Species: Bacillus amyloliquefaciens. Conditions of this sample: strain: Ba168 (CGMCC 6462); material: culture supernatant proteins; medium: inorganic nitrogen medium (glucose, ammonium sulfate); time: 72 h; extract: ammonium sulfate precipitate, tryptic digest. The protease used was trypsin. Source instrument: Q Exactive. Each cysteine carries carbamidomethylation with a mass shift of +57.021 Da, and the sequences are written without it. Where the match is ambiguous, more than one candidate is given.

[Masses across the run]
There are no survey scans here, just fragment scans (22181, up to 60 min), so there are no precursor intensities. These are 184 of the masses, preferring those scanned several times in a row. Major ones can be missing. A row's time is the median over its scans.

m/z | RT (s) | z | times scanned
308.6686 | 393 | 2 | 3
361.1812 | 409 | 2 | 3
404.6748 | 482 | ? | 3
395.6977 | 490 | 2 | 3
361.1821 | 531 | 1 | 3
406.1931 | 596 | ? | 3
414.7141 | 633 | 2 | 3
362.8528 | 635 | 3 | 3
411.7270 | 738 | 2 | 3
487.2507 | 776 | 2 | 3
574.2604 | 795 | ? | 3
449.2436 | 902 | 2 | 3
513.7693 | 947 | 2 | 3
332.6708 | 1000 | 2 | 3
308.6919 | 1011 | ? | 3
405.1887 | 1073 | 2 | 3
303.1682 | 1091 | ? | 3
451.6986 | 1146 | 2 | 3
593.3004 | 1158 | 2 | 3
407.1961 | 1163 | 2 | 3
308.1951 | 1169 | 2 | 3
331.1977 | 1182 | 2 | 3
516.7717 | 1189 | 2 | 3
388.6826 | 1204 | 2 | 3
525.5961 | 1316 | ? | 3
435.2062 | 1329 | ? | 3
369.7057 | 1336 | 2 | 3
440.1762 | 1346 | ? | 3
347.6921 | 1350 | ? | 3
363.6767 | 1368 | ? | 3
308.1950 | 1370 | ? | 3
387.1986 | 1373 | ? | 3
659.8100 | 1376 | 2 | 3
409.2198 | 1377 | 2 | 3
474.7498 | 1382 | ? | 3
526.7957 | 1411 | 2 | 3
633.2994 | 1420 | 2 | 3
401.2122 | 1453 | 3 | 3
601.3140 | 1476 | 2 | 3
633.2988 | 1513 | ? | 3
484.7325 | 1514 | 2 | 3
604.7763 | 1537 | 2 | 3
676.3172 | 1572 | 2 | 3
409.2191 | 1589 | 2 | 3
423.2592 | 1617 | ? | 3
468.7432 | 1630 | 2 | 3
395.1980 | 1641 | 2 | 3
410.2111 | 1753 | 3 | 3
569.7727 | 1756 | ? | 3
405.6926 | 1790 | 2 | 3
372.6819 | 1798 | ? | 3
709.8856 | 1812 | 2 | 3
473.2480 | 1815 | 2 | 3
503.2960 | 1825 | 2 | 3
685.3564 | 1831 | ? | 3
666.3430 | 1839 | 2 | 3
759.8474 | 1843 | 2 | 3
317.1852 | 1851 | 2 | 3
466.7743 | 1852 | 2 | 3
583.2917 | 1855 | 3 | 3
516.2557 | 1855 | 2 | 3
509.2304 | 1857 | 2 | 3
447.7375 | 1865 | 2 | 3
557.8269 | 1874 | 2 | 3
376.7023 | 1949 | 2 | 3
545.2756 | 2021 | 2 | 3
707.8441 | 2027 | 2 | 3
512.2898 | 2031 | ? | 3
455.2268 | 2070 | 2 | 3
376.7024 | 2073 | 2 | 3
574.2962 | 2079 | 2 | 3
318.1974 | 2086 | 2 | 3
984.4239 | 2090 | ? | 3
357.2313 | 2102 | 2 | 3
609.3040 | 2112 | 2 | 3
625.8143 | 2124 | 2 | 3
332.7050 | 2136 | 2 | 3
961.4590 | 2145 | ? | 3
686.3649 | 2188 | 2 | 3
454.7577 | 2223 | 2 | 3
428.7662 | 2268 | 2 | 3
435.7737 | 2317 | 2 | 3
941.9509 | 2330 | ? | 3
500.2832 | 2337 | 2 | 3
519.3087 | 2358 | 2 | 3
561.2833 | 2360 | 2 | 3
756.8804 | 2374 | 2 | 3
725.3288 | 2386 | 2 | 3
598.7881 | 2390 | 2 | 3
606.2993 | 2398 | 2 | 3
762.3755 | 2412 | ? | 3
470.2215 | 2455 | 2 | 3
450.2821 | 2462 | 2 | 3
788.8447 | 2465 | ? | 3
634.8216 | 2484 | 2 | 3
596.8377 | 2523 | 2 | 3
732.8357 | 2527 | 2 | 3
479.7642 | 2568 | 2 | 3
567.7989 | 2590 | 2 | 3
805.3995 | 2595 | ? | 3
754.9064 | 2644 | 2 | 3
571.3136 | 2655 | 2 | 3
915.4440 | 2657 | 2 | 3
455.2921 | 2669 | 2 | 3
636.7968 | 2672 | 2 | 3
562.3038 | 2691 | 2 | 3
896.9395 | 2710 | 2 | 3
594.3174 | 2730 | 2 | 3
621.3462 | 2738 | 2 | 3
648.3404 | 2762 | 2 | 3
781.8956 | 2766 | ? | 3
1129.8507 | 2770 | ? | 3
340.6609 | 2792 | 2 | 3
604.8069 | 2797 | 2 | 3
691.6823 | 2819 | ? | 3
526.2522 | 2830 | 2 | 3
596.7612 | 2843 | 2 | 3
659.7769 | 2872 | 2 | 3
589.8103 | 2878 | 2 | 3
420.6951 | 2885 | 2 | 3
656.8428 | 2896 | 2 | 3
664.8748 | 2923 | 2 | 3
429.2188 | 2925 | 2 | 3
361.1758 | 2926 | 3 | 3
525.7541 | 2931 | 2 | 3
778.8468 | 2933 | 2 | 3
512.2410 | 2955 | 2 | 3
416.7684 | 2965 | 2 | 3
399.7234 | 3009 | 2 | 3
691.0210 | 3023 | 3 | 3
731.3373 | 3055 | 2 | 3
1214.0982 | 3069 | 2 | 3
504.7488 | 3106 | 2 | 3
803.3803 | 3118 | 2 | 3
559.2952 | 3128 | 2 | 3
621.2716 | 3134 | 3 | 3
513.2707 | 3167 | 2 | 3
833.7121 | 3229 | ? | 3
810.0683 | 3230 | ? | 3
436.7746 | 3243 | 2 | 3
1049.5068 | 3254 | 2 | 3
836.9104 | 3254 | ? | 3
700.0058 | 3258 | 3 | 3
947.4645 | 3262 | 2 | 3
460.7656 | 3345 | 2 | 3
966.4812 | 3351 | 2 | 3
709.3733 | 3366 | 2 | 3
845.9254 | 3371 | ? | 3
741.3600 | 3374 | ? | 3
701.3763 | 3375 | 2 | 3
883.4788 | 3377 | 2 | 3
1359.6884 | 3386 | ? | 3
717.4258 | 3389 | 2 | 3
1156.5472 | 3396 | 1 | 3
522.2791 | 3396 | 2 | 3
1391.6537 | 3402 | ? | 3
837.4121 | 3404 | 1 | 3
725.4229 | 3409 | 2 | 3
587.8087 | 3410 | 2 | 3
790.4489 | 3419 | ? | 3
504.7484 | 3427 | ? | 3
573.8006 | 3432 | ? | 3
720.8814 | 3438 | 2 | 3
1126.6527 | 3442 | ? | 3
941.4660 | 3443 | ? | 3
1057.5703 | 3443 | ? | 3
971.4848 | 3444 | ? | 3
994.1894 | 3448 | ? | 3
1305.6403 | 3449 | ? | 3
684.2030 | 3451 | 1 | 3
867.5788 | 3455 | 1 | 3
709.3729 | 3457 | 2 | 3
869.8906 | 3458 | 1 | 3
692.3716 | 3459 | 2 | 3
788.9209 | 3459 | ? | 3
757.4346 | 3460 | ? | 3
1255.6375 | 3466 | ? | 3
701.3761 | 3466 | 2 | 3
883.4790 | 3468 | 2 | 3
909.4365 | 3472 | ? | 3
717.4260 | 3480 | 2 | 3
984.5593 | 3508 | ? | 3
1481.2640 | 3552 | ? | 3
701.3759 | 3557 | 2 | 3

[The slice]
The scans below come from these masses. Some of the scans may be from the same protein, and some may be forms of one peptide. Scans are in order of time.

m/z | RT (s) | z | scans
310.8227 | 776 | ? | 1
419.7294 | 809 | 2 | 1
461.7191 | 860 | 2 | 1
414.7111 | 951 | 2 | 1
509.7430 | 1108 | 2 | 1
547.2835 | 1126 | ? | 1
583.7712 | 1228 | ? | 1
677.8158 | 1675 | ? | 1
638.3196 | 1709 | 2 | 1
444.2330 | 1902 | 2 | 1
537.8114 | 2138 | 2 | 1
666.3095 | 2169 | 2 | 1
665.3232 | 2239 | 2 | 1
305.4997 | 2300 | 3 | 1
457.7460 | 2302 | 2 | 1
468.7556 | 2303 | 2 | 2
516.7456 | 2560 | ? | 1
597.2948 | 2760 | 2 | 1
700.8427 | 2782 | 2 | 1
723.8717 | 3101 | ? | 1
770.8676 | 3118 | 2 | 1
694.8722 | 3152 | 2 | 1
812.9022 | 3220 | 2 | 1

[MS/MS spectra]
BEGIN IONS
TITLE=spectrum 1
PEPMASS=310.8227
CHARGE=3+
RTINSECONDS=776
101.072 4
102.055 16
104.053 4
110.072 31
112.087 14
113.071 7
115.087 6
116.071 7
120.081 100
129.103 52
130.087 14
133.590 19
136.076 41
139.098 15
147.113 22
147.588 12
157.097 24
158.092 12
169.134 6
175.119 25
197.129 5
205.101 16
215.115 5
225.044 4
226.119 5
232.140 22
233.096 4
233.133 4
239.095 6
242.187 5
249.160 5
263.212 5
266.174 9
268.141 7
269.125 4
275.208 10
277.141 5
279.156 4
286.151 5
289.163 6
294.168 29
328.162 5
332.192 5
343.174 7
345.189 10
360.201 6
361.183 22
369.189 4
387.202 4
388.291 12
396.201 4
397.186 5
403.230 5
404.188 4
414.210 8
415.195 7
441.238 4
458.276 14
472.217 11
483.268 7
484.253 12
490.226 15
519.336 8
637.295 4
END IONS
Rank 1: RHFEEGR
Probability: 99%
Also possible: n/a
Source protein: UDP-N-acetylmuramoyl-tripeptide--D-alanyl-D-alanine ligase (murF, A0AAP4DJD7)
Identified fragments:
120.081: imm(F)
110.072: imm(H)
294.168: b2
175.119: y1
232.140: y2
361.183: y3
102.055: imm(E)
490.226: y4
112.087: imm(R-NH3)
147.588: b2^2
158.092: y1-NH3
472.217: y4-H2O
266.174: a2
343.174: y3-H2O
277.141: b2-NH3
215.115: y2-NH3
637.295: y5
441.238: b3

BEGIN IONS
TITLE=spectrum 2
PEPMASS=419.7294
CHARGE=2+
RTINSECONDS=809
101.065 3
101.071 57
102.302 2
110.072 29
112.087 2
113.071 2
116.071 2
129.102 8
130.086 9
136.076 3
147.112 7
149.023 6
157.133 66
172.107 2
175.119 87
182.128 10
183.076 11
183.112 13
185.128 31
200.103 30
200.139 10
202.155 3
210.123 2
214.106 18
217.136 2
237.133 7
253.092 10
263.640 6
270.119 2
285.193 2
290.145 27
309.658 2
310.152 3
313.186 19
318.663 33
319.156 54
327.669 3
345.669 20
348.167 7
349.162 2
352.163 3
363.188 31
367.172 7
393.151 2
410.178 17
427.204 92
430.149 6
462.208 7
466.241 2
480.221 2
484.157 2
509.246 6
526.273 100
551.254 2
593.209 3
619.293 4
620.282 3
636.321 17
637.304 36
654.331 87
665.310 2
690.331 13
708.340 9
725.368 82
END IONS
Rank 1: LAQVHDR
Probability: 99%
Also possible: n/a
Source protein: Amino transferase (aat, Q70KJ2)
Identified fragments:
526.273: y4
427.204: y3
175.119: y1
654.331: y5
725.368: y6
157.133: a2
101.071: imm(Q)
319.156: y5-NH3^2
637.304: y5-NH3
318.663: y5-H2O^2
185.128: b2
363.188: y6^2
200.103: int AQ
110.072: imm(H)
290.145: y2
313.186: b3
636.321: y5-H2O
410.178: y3-NH3
253.092: int HD
708.340: y6-NH3
237.133: int VH
263.640: y4^2
509.246: y4-NH3
327.669: y5^2
352.163: int VHD
172.107: int AQ-CO
480.221: int QVHD
112.087: imm(R-NH3)
285.193: a3

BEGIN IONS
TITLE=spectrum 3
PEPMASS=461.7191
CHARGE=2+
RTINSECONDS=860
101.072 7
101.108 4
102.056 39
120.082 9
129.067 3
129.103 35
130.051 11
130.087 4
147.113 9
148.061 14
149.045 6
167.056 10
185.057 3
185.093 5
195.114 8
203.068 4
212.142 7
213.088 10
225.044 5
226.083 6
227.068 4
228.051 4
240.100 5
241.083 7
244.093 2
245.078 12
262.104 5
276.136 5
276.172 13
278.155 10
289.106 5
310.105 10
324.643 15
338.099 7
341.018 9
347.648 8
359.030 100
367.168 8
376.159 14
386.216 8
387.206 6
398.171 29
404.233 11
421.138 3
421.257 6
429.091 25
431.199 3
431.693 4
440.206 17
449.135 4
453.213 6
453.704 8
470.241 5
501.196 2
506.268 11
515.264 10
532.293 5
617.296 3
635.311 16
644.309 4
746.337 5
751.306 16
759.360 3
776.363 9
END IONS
Rank 1: KFQQENE
Probability: 99%
Also possible: n/a
Source protein: Phosphoserine aminotransferase (serC, A0AAP4DII0)
Identified fragments:
102.056: imm(E)
148.061: y1
276.172: b2
245.078: y2-NH3
130.051: y1-H2O
404.233: b3
515.264: b4-NH3
120.082: imm(F)
386.216: b3-H2O
101.072: imm(Q)
387.206: b3-NH3
453.213: p-NH3^2
262.104: y2
532.293: b4
644.309: b5-NH3
101.108: a1
501.196: y4-H2O
244.093: y2-H2O

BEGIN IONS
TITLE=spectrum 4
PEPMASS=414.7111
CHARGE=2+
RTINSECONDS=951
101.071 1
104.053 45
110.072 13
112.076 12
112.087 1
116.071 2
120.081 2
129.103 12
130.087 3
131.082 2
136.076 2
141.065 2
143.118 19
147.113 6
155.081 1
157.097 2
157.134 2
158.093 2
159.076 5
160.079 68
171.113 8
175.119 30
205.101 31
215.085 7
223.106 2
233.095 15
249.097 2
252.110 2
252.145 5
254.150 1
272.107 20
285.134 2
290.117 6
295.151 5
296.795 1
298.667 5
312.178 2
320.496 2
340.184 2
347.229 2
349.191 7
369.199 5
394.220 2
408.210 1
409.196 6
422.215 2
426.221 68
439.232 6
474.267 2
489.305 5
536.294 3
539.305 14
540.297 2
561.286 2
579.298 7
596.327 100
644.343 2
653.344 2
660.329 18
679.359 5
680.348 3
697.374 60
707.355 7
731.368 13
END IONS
Rank 1: MTGLGGHR
Probability: 99%
Also possible: n/a
Source protein: a variant or close relative of Phosphoserine aminotransferase (serC, A0AAP4DII0)
Identified fragments:
596.327: y6
426.221: y4
697.374: y7
104.053: imm(M)
205.101: a2
175.119: y1
272.107: b3-H2O
143.118: int GL-CO
233.095: b2
539.305: y5
110.072: imm(H)
171.113: int GL
579.298: y6-NH3
349.191: y7^2
215.085: b2-H2O
290.117: b3
409.196: y4-NH3
369.199: y3
159.076: int TG
298.667: y6^2
295.151: y2-NH3
679.359: y7-H2O
680.348: y7-NH3
312.178: y2
158.093: y1-NH3
252.110: int GGH
141.065: int TG-H2O
340.184: y7-H2O^2
131.082: int TG-CO
112.087: imm(R-NH3)
408.210: y4-H2O

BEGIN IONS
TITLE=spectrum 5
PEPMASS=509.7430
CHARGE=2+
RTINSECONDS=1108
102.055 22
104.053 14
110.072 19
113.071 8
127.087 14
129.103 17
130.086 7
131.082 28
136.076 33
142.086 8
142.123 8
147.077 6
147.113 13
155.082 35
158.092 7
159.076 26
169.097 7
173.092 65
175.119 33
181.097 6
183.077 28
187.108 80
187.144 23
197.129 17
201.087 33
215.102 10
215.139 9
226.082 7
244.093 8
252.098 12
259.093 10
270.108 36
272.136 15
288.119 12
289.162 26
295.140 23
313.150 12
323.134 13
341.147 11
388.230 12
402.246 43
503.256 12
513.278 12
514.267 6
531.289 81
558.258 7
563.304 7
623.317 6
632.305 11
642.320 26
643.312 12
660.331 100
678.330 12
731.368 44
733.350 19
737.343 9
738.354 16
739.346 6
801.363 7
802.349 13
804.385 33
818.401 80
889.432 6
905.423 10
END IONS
Rank 1: EASAEELNR
Probability: 99%
Also possible: n/a
Source protein: Short-chain dehydrogenase (BKP66_09920, A0AAP7N7Y9)
Identified fragments:
660.331: y5
531.289: y4
818.401: y7
173.092: a2
731.368: y6
402.246: y3
270.108: b3-H2O
201.087: b2
175.119: y1
131.082: int AS-CO
183.077: b2-H2O
642.320: y5-H2O
289.162: y2
159.076: int AS
102.055: a1
272.136: y2-NH3
288.119: b3
513.278: y4-H2O
341.147: b4-H2O
259.093: int EE
158.092: y1-NH3
889.432: y8
514.267: y4-NH3

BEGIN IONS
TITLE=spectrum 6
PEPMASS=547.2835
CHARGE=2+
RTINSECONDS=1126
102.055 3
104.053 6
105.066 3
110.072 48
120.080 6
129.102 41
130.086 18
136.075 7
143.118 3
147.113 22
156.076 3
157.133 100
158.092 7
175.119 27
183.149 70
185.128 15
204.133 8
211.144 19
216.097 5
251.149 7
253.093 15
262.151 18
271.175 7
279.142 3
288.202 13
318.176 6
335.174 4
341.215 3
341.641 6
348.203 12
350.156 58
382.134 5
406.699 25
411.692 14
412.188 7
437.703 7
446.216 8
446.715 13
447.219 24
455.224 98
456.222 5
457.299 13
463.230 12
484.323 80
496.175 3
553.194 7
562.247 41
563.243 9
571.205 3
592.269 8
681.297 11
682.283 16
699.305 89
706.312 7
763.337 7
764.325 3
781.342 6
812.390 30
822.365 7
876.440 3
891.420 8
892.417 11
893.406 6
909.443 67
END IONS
Rank 1: AIPLHDENGK
Probability: 99%
Also possible: n/a
Source protein: Chemotaxis protein (BKP66_18125, A0AAP7T9U2)
Identified fragments:
157.133: a2
455.224: y8^2
699.305: y6
183.149: int IP-CO
909.443: y8
350.156: y6^2
110.072: imm(H)
562.247: y5
129.102: y1-H2O
812.390: y7
406.699: y7^2
447.219: y4
147.113: y1
211.144: int IP
130.086: y1-NH3
682.283: y6-NH3
185.128: b2
253.093: int HD
446.715: y8-NH3^2
348.203: int PLH
463.230: int PLHD
892.417: y8-NH3
681.297: y6-H2O
592.269: int PLHDE
204.133: y2
446.216: y8-H2O^2
706.312: int PLHDEN
251.149: int LH
318.176: y3
341.641: y6-NH3^2
382.134: int HDE
496.175: int HDEN
102.055: imm(E)

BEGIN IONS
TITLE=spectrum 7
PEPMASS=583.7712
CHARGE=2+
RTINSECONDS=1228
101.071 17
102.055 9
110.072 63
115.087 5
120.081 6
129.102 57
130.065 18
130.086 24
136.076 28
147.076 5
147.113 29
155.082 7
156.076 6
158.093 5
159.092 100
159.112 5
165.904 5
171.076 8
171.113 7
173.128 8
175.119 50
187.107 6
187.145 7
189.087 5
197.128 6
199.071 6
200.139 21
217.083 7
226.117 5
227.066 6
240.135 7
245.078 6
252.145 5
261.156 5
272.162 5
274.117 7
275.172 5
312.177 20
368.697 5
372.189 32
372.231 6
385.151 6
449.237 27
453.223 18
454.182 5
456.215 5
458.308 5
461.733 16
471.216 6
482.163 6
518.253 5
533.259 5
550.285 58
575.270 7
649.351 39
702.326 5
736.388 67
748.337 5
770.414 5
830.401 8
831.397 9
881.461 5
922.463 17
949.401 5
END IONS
Rank 1: EDWSVTHHR
Probability: 99%
Also possible: n/a
Source protein: Endonuclease III (nth, A0AAP3YAX8)
Identified fragments:
159.092: imm(W)
736.388: y6
110.072: imm(H)
550.285: y4
175.119: y1
649.351: y5
449.237: y3
312.177: y2
453.223: y7-NH3^2
922.463: y7
461.733: y7^2
102.055: a1
274.117: int WS
217.083: a2
227.066: b2-H2O
245.078: b2
187.107: int SV
158.093: y1-NH3
159.112: int SV-CO
533.259: y4-NH3
368.697: y6^2

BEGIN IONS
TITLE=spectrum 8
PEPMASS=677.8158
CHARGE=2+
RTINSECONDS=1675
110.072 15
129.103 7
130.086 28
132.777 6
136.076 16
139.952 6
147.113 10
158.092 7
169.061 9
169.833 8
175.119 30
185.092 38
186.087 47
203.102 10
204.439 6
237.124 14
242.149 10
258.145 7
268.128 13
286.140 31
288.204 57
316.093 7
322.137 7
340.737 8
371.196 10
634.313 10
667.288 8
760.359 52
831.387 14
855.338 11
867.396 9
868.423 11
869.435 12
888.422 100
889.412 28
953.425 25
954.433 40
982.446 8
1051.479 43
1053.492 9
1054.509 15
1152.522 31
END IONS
Rank 1: TTTYGAGADNDLR
Probability: 99%
Also possible: n/a
Source protein: UDP-N-acetylmuramoyl-tripeptide--D-alanyl-D-alanine ligase (murF, A0AAP4DJD7)
Identified fragments:
888.422: y9
288.204: y2
760.359: y7
186.087: int GAG
1051.479: y10
185.092: b2-H2O
1152.522: y11
286.140: b3-H2O
175.119: y1
136.076: imm(Y)
831.387: y8
203.102: b2
322.137: int TYG
158.092: y1-NH3

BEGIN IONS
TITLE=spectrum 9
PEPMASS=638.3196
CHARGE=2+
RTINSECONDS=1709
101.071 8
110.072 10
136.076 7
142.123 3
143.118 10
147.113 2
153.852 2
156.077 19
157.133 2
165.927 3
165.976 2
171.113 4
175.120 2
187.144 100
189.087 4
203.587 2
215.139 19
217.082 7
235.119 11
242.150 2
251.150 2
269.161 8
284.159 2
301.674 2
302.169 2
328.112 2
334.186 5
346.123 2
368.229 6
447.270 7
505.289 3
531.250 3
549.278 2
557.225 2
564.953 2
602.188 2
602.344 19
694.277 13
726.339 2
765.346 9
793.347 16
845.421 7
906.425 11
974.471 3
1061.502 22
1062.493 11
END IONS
Rank 1: TLSEENPHVLH
Probability: 99%
Also possible: n/a
Source protein: Amino transferase (aat, Q70KJ2)
Identified fragments:
187.144: a2
1061.502: y9
215.139: b2
156.077: y1
602.344: y5
235.119: int PH
110.072: imm(H)
269.161: y2
217.082: int SE
845.421: y7
447.270: int PHVL
368.229: y3
334.186: int PHV
189.087: int SE-CO
531.250: y9^2
974.471: y8
505.289: y4
284.159: b3-H2O
346.123: int SEE
302.169: b3
328.112: int SEE-H2O
301.674: y5^2
251.150: y2-H2O

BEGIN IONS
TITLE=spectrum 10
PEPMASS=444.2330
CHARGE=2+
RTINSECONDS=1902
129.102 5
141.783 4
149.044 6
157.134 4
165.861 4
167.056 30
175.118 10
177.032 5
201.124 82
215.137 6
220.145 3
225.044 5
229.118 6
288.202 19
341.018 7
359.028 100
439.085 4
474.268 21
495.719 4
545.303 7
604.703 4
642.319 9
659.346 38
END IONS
Rank 1: DINAGELR
Probability: 99%
Also possible: n/a
Source protein: Amino transferase (aat, Q70KJ2)
Identified fragments:
201.124: a2
659.346: y6
474.268: y4
288.202: y2
175.118: y1
642.319: y6-NH3
545.303: y5
229.118: b2

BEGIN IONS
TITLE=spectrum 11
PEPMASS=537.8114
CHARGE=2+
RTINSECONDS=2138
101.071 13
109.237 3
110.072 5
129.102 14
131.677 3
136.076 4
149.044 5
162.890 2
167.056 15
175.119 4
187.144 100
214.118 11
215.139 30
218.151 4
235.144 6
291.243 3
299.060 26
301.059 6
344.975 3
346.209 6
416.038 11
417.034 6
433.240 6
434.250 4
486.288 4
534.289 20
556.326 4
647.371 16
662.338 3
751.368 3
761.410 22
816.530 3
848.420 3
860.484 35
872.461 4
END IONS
Rank 1: TIVNITSGAAK
Probability: 99%
Also possible: n/a
Source protein: Short-chain dehydrogenase (BKP66_09920, A0AAP7N7Y9)
Identified fragments:
187.144: a2
860.484: y9
215.139: b2
761.410: y8
534.289: y6
647.371: y7
129.102: y1-H2O
214.118: int VN
346.209: y4
433.240: y5
218.151: y2

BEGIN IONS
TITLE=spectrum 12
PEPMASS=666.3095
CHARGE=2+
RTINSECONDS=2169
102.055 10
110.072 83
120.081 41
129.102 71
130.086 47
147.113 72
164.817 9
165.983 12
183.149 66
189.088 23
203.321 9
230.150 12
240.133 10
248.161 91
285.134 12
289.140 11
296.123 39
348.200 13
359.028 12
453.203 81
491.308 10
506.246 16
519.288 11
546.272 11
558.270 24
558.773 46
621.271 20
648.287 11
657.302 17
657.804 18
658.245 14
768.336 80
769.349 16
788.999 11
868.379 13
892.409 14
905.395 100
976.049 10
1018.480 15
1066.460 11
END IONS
Rank 1: ESPIHFDEETK
Probability: 99%
Also possible: n/a
Source protein: Cytochrome P450 (PV946_10310, A0AAP3YFF8)
Identified fragments:
905.395: y7
248.161: y2
110.072: imm(H)
453.203: y7^2
768.336: y6
147.113: y1
129.102: y1-H2O
130.086: y1-NH3
120.081: imm(F)
296.123: b3-H2O
558.270: y9^2
189.088: a2
621.271: y5
657.804: p-NH3^2
657.302: p-H2O^2
506.246: y4
1018.480: y8
348.200: int PIH
230.150: y2-H2O
285.134: int HF
1066.460: b9-H2O
546.272: b5-H2O
102.055: a1

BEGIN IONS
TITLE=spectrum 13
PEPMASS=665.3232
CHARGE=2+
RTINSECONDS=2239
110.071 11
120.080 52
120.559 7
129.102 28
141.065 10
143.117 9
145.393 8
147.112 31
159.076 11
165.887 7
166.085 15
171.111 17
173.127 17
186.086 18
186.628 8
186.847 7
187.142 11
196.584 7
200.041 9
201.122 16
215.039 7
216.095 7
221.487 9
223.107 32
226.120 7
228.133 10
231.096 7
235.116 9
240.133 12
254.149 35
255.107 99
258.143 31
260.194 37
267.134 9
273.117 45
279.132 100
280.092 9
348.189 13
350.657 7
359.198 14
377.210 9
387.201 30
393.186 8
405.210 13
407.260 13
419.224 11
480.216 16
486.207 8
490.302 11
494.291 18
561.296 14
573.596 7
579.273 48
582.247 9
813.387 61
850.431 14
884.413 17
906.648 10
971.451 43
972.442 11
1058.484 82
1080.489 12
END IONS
Rank 1: GTISSAPHPSQTF
Probability: 99%
Also possible: n/a
Source protein: Amino transferase (aat, Q70KJ2)
Identified fragments:
1058.484: y10
813.387: y7
120.080: imm(F)
579.273: y5
971.451: y9
254.149: b3-H2O
884.413: y8
166.085: y1
110.071: imm(H)
159.076: b2
141.065: b2-H2O
267.134: y2
393.186: int SAPH

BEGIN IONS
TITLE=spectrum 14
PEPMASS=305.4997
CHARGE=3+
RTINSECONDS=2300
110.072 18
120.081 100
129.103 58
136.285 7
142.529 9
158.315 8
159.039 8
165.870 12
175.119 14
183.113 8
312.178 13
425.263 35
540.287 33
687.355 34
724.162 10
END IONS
Rank 1: AGVFDIHR
Probability: 99%
Also possible: n/a
Source protein: Cytochrome P450 (PV946_10310, A0AAP3YFF8)
Identified fragments:
120.081: imm(F)
425.263: y3
687.355: y5
540.287: y4
110.072: imm(H)
175.119: y1
312.178: y2

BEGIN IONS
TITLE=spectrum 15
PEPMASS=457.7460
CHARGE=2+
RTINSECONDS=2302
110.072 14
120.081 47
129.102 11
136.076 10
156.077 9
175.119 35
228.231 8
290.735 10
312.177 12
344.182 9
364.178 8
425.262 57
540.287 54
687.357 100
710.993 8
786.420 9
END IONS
Same neutral mass as scan 14, in a different charge state and at about the same time. Recurring here: that scan's y1, y2, y3, y4 and y5.
Rank 1: AGVFDIHR
Probability: 99%
Also possible: n/a
Source protein: Cytochrome P450 (PV946_10310, A0AAP3YFF8)
Identified fragments:
687.357: y5
425.262: y3
540.287: y4
120.081: imm(F)
175.119: y1
110.072: imm(H)
312.177: y2
786.420: y6
344.182: y5^2

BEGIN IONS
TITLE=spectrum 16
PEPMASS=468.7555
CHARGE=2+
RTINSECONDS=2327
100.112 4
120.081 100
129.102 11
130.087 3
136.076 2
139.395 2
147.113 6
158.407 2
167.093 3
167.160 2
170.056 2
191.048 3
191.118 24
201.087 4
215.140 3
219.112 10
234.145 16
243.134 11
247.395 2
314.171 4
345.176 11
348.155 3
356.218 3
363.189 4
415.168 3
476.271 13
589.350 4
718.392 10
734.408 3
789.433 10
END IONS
Rank 1: FAEIIESK
Probability: 99%
Also possible: n/a
Source protein: Cytochrome P450 (PV946_10310, A0AAP3YFF8)
Identified fragments:
120.081: imm(F)
191.118: a2
234.145: y2
476.271: y4
345.176: y3-H2O
243.134: int EI
129.102: y1-H2O
219.112: b2
718.392: y6
789.433: y7
147.113: y1
314.171: int AEI
363.189: y3
589.350: y5
201.087: int AE
130.087: y1-NH3
215.140: int EI-CO
348.155: b3
356.218: int EII

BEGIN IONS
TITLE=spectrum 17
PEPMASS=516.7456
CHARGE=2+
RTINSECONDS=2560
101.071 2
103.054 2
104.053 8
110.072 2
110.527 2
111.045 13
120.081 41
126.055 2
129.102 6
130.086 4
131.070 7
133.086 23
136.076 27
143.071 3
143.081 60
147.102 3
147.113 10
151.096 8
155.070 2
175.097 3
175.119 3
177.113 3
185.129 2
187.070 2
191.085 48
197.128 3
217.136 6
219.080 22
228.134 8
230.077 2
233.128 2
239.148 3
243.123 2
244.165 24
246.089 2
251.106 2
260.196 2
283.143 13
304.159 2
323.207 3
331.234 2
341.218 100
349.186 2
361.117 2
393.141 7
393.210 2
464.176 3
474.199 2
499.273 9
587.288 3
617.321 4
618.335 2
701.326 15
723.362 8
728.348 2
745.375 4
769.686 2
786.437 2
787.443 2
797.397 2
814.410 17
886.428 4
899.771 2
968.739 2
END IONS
Rank 1: SMLNMDPPK
Probability: 99%
Also possible: n/a
Source protein: Cytochrome P450 (PV946_10310, A0AAP3YFF8)
Identified fragments:
341.218: y3
191.085: a2
244.165: y2
219.080: b2
814.410: y7
701.326: y6
147.113: y1
104.053: imm(M)
228.134: int LN
129.102: y1-H2O
130.086: y1-NH3
587.288: y5
323.207: y3-H2O
361.117: int NMD
474.199: int LNMD
246.089: int NM

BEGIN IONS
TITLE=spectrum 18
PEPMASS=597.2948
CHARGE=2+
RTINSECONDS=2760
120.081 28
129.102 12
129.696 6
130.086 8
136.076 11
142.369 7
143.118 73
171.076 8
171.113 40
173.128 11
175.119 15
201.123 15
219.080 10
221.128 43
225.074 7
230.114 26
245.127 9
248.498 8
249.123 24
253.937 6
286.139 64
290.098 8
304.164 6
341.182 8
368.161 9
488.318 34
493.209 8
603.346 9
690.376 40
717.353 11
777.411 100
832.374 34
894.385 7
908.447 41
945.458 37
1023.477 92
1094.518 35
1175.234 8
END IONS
Rank 1: VADMSSDILSR
Probability: 99%
Also possible: n/a
Source protein: Phosphoserine aminotransferase (serC, A0AAP4DII0)
Identified fragments:
777.411: y7
1023.477: y9
143.118: a2
286.139: b3
908.447: y8
690.376: y6
171.113: b2
1094.518: y10
488.318: y4
175.119: y1
201.123: int LS
173.128: int LS-CO
219.080: int MS
245.127: y2-NH3
603.346: y5
290.098: int SSD

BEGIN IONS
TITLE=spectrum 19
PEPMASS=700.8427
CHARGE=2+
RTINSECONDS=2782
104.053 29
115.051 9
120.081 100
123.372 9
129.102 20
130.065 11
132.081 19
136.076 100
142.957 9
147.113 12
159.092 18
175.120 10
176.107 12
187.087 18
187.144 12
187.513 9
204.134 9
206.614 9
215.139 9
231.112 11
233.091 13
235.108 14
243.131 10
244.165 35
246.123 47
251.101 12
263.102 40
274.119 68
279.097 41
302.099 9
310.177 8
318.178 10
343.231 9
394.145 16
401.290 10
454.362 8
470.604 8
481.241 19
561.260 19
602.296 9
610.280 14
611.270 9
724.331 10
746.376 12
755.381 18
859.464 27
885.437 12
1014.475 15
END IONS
Rank 1: SWLENENANVPK
Probability: 85%
Also possible: n/a
Source protein: Phosphoserine aminotransferase (serC, A0AAP4DII0)
Identified fragments:
274.119: b2
246.123: a2
244.165: y2
129.102: y1-H2O
159.092: imm(W)
1014.475: y9
885.437: y8
147.113: y1
343.231: y3

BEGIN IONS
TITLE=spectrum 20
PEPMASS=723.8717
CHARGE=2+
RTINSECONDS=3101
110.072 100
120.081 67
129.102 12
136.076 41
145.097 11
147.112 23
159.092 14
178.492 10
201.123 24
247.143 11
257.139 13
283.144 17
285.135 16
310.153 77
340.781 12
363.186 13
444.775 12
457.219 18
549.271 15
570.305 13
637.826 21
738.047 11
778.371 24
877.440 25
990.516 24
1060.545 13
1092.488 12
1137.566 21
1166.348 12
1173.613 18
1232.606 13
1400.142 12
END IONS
Rank 1: TAHFIVTGAWSEK
Probability: 99%
Also possible: n/a
Source protein: Phosphoserine aminotransferase (serC, A0AAP4DII0)
Identified fragments:
110.072: imm(H)
310.153: b3
120.081: imm(F)
877.440: y8
201.123: int VT
778.371: y7
990.516: y9
147.112: y1
637.826: y11^2
457.219: b4
285.135: int HF
549.271: y4
159.092: imm(W)
257.139: int HF-CO
570.305: b5
363.186: y3
129.102: y1-H2O
145.097: a2

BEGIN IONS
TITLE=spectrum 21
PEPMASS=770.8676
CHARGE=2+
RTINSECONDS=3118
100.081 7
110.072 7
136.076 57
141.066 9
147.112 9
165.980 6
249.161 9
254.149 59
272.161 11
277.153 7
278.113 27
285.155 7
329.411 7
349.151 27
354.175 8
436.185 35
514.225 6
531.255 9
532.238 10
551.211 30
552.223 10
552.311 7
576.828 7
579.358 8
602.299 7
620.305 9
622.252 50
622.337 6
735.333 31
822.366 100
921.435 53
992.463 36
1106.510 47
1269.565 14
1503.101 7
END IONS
Rank 1: ASIYNAVSLADCEK
Probability: 99%
Also possible: n/a
Source protein: Phosphoserine aminotransferase (serC, A0AAP4DII0)
Identified fragments:
822.366: y7
254.149: b3-H2O
136.076: imm(Y)
921.435: y8
622.252: y5
1106.510: y10
992.463: y9
436.185: y3
735.333: y6
551.211: y4
278.113: int YN
349.151: int YNA
1269.565: y11
272.161: b3
532.238: b5-NH3
147.112: y1
531.255: b5-H2O
141.066: b2-H2O
249.161: int IY-CO
620.305: b6
285.155: int NAV
277.153: int IY
602.299: b6-H2O

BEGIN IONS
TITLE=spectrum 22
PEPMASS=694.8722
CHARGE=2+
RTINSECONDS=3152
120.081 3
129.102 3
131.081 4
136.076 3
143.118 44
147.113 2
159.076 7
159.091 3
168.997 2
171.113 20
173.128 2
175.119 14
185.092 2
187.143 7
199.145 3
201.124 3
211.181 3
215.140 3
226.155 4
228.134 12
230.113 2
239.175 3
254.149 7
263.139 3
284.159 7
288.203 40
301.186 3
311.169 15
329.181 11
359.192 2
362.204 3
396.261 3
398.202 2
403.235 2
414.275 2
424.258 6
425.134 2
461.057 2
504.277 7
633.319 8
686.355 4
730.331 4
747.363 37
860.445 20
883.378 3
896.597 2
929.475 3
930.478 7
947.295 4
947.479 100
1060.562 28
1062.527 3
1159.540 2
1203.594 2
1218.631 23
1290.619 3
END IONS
Rank 1: GIGTISINETDLR
Probability: 99%
Also possible: n/a
Source protein: Amino transferase (aat, Q70KJ2)
Identified fragments:
947.479: y8
143.118: a2
288.203: y2
747.363: y6
1060.562: y9
1218.631: y11
860.445: y7
171.113: b2
311.169: b4-H2O
175.119: y1
228.134: b3
329.181: b4
633.319: y5
159.076: int GT
504.277: y4
187.143: int TI-CO
424.258: b5-H2O
730.331: y6-NH3
686.355: p-NH3^2
131.081: int GT-CO
929.475: y8-H2O
201.124: int IS
215.140: int TI
301.186: a4
359.192: int GTIS
173.128: int IS-CO

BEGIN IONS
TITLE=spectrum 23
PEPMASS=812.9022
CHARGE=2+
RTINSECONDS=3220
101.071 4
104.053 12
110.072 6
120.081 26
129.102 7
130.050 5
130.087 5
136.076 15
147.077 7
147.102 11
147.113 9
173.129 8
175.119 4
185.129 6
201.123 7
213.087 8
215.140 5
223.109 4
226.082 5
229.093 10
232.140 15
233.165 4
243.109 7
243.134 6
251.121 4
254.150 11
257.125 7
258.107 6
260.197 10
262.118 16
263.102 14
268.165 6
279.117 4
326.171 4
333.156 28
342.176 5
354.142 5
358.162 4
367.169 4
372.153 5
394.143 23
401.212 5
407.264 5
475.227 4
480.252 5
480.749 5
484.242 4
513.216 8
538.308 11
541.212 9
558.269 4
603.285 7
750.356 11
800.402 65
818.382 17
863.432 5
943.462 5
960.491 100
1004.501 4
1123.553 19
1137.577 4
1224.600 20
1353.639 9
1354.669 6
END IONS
Rank 1: ASIETYPLFQQDGR
Probability: 99%
Also possible: n/a
Source protein: Amino transferase (aat, Q70KJ2)
Identified fragments:
960.491: y8
120.081: imm(F)
1224.600: y10
1123.553: y9
136.076: imm(Y)
232.140: y2
254.150: b3-H2O
750.356: y6
1353.639: y11
603.285: y5
943.462: y8-NH3
480.749: y8^2
863.432: y7
372.153: int QQD
475.227: y4
484.242: b5-H2O
101.071: imm(Q)
175.119: y1
1004.501: b9-H2O

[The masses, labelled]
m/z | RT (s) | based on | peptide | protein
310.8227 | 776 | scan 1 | RHFEEGR | murF
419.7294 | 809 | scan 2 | LAQVHDR | aat
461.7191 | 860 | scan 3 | KFQQENE | serC
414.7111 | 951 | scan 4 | MTGLGGHR | a variant or close relative of serC
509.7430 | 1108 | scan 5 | EASAEELNR | Short-chain dehydrogenase (A0AAP7N7Y9)
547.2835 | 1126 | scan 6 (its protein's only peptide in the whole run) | AIPLHDENGK | Chemotaxis protein (A0AAP7T9U2) (rests on one peptide)
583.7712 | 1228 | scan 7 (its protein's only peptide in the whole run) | EDWSVTHHR | nth (rests on one peptide)
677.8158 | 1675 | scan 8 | TTTYGAGADNDLR | murF
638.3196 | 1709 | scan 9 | TLSEENPHVLH | aat
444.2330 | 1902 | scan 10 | DINAGELR | aat
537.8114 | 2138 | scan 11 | TIVNITSGAAK | Short-chain dehydrogenase (A0AAP7N7Y9)
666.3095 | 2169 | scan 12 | ESPIHFDEETK | Cytochrome P450 (A0AAP3YFF8)
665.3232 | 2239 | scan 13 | GTISSAPHPSQTF | aat
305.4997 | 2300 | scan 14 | AGVFDIHR | Cytochrome P450 (A0AAP3YFF8)
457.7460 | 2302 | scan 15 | AGVFDIHR | Cytochrome P450 (A0AAP3YFF8)
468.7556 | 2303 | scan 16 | FAEIIESK | Cytochrome P450 (A0AAP3YFF8)
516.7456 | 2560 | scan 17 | SMLNMDPPK | Cytochrome P450 (A0AAP3YFF8)
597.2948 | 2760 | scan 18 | VADMSSDILSR | serC
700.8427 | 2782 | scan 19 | SWLENENANVPK | serC
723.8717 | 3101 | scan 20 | TAHFIVTGAWSEK | serC
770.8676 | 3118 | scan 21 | ASIYNAVSLADCEK | serC
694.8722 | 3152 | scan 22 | GIGTISINETDLR | aat
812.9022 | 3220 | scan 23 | ASIETYPLFQQDGR | aat

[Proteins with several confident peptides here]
- Scans 1 and 8: 2 peptides of UDP-N-acetylmuramoyl-tripeptide--D-alanyl-D-alanine ligase (murF, A0AAP4DJD7). These scans cover residues 239-251 and 405-411 of its 456 residues.
- Scans 2, 9, 10, 13, 22 and 23: 6 peptides of Amino transferase (aat, Q70KJ2). These scans cover residues 17-27, 166-179, 259-265, 311-323, 382-389 and 397-409 of its 442 residues.
- Scans 3, 4, 18, 19, 20 and 21: 6 peptides of Phosphoserine aminotransferase (serC, A0AAP4DII0) or of its close relatives.
- Scans 5 and 11: 2 peptides of Short-chain dehydrogenase (BKP66_09920, A0AAP7N7Y9). These scans cover residues 92-100 and 128-138 of its 243 residues.
- Scans 12, 14, 15, 16 and 17: 4 peptides of Cytochrome P450 (PV946_10310, A0AAP3YFF8). These scans cover residues 37-47, 81-89, 196-203 and 328-335 of its 406 residues.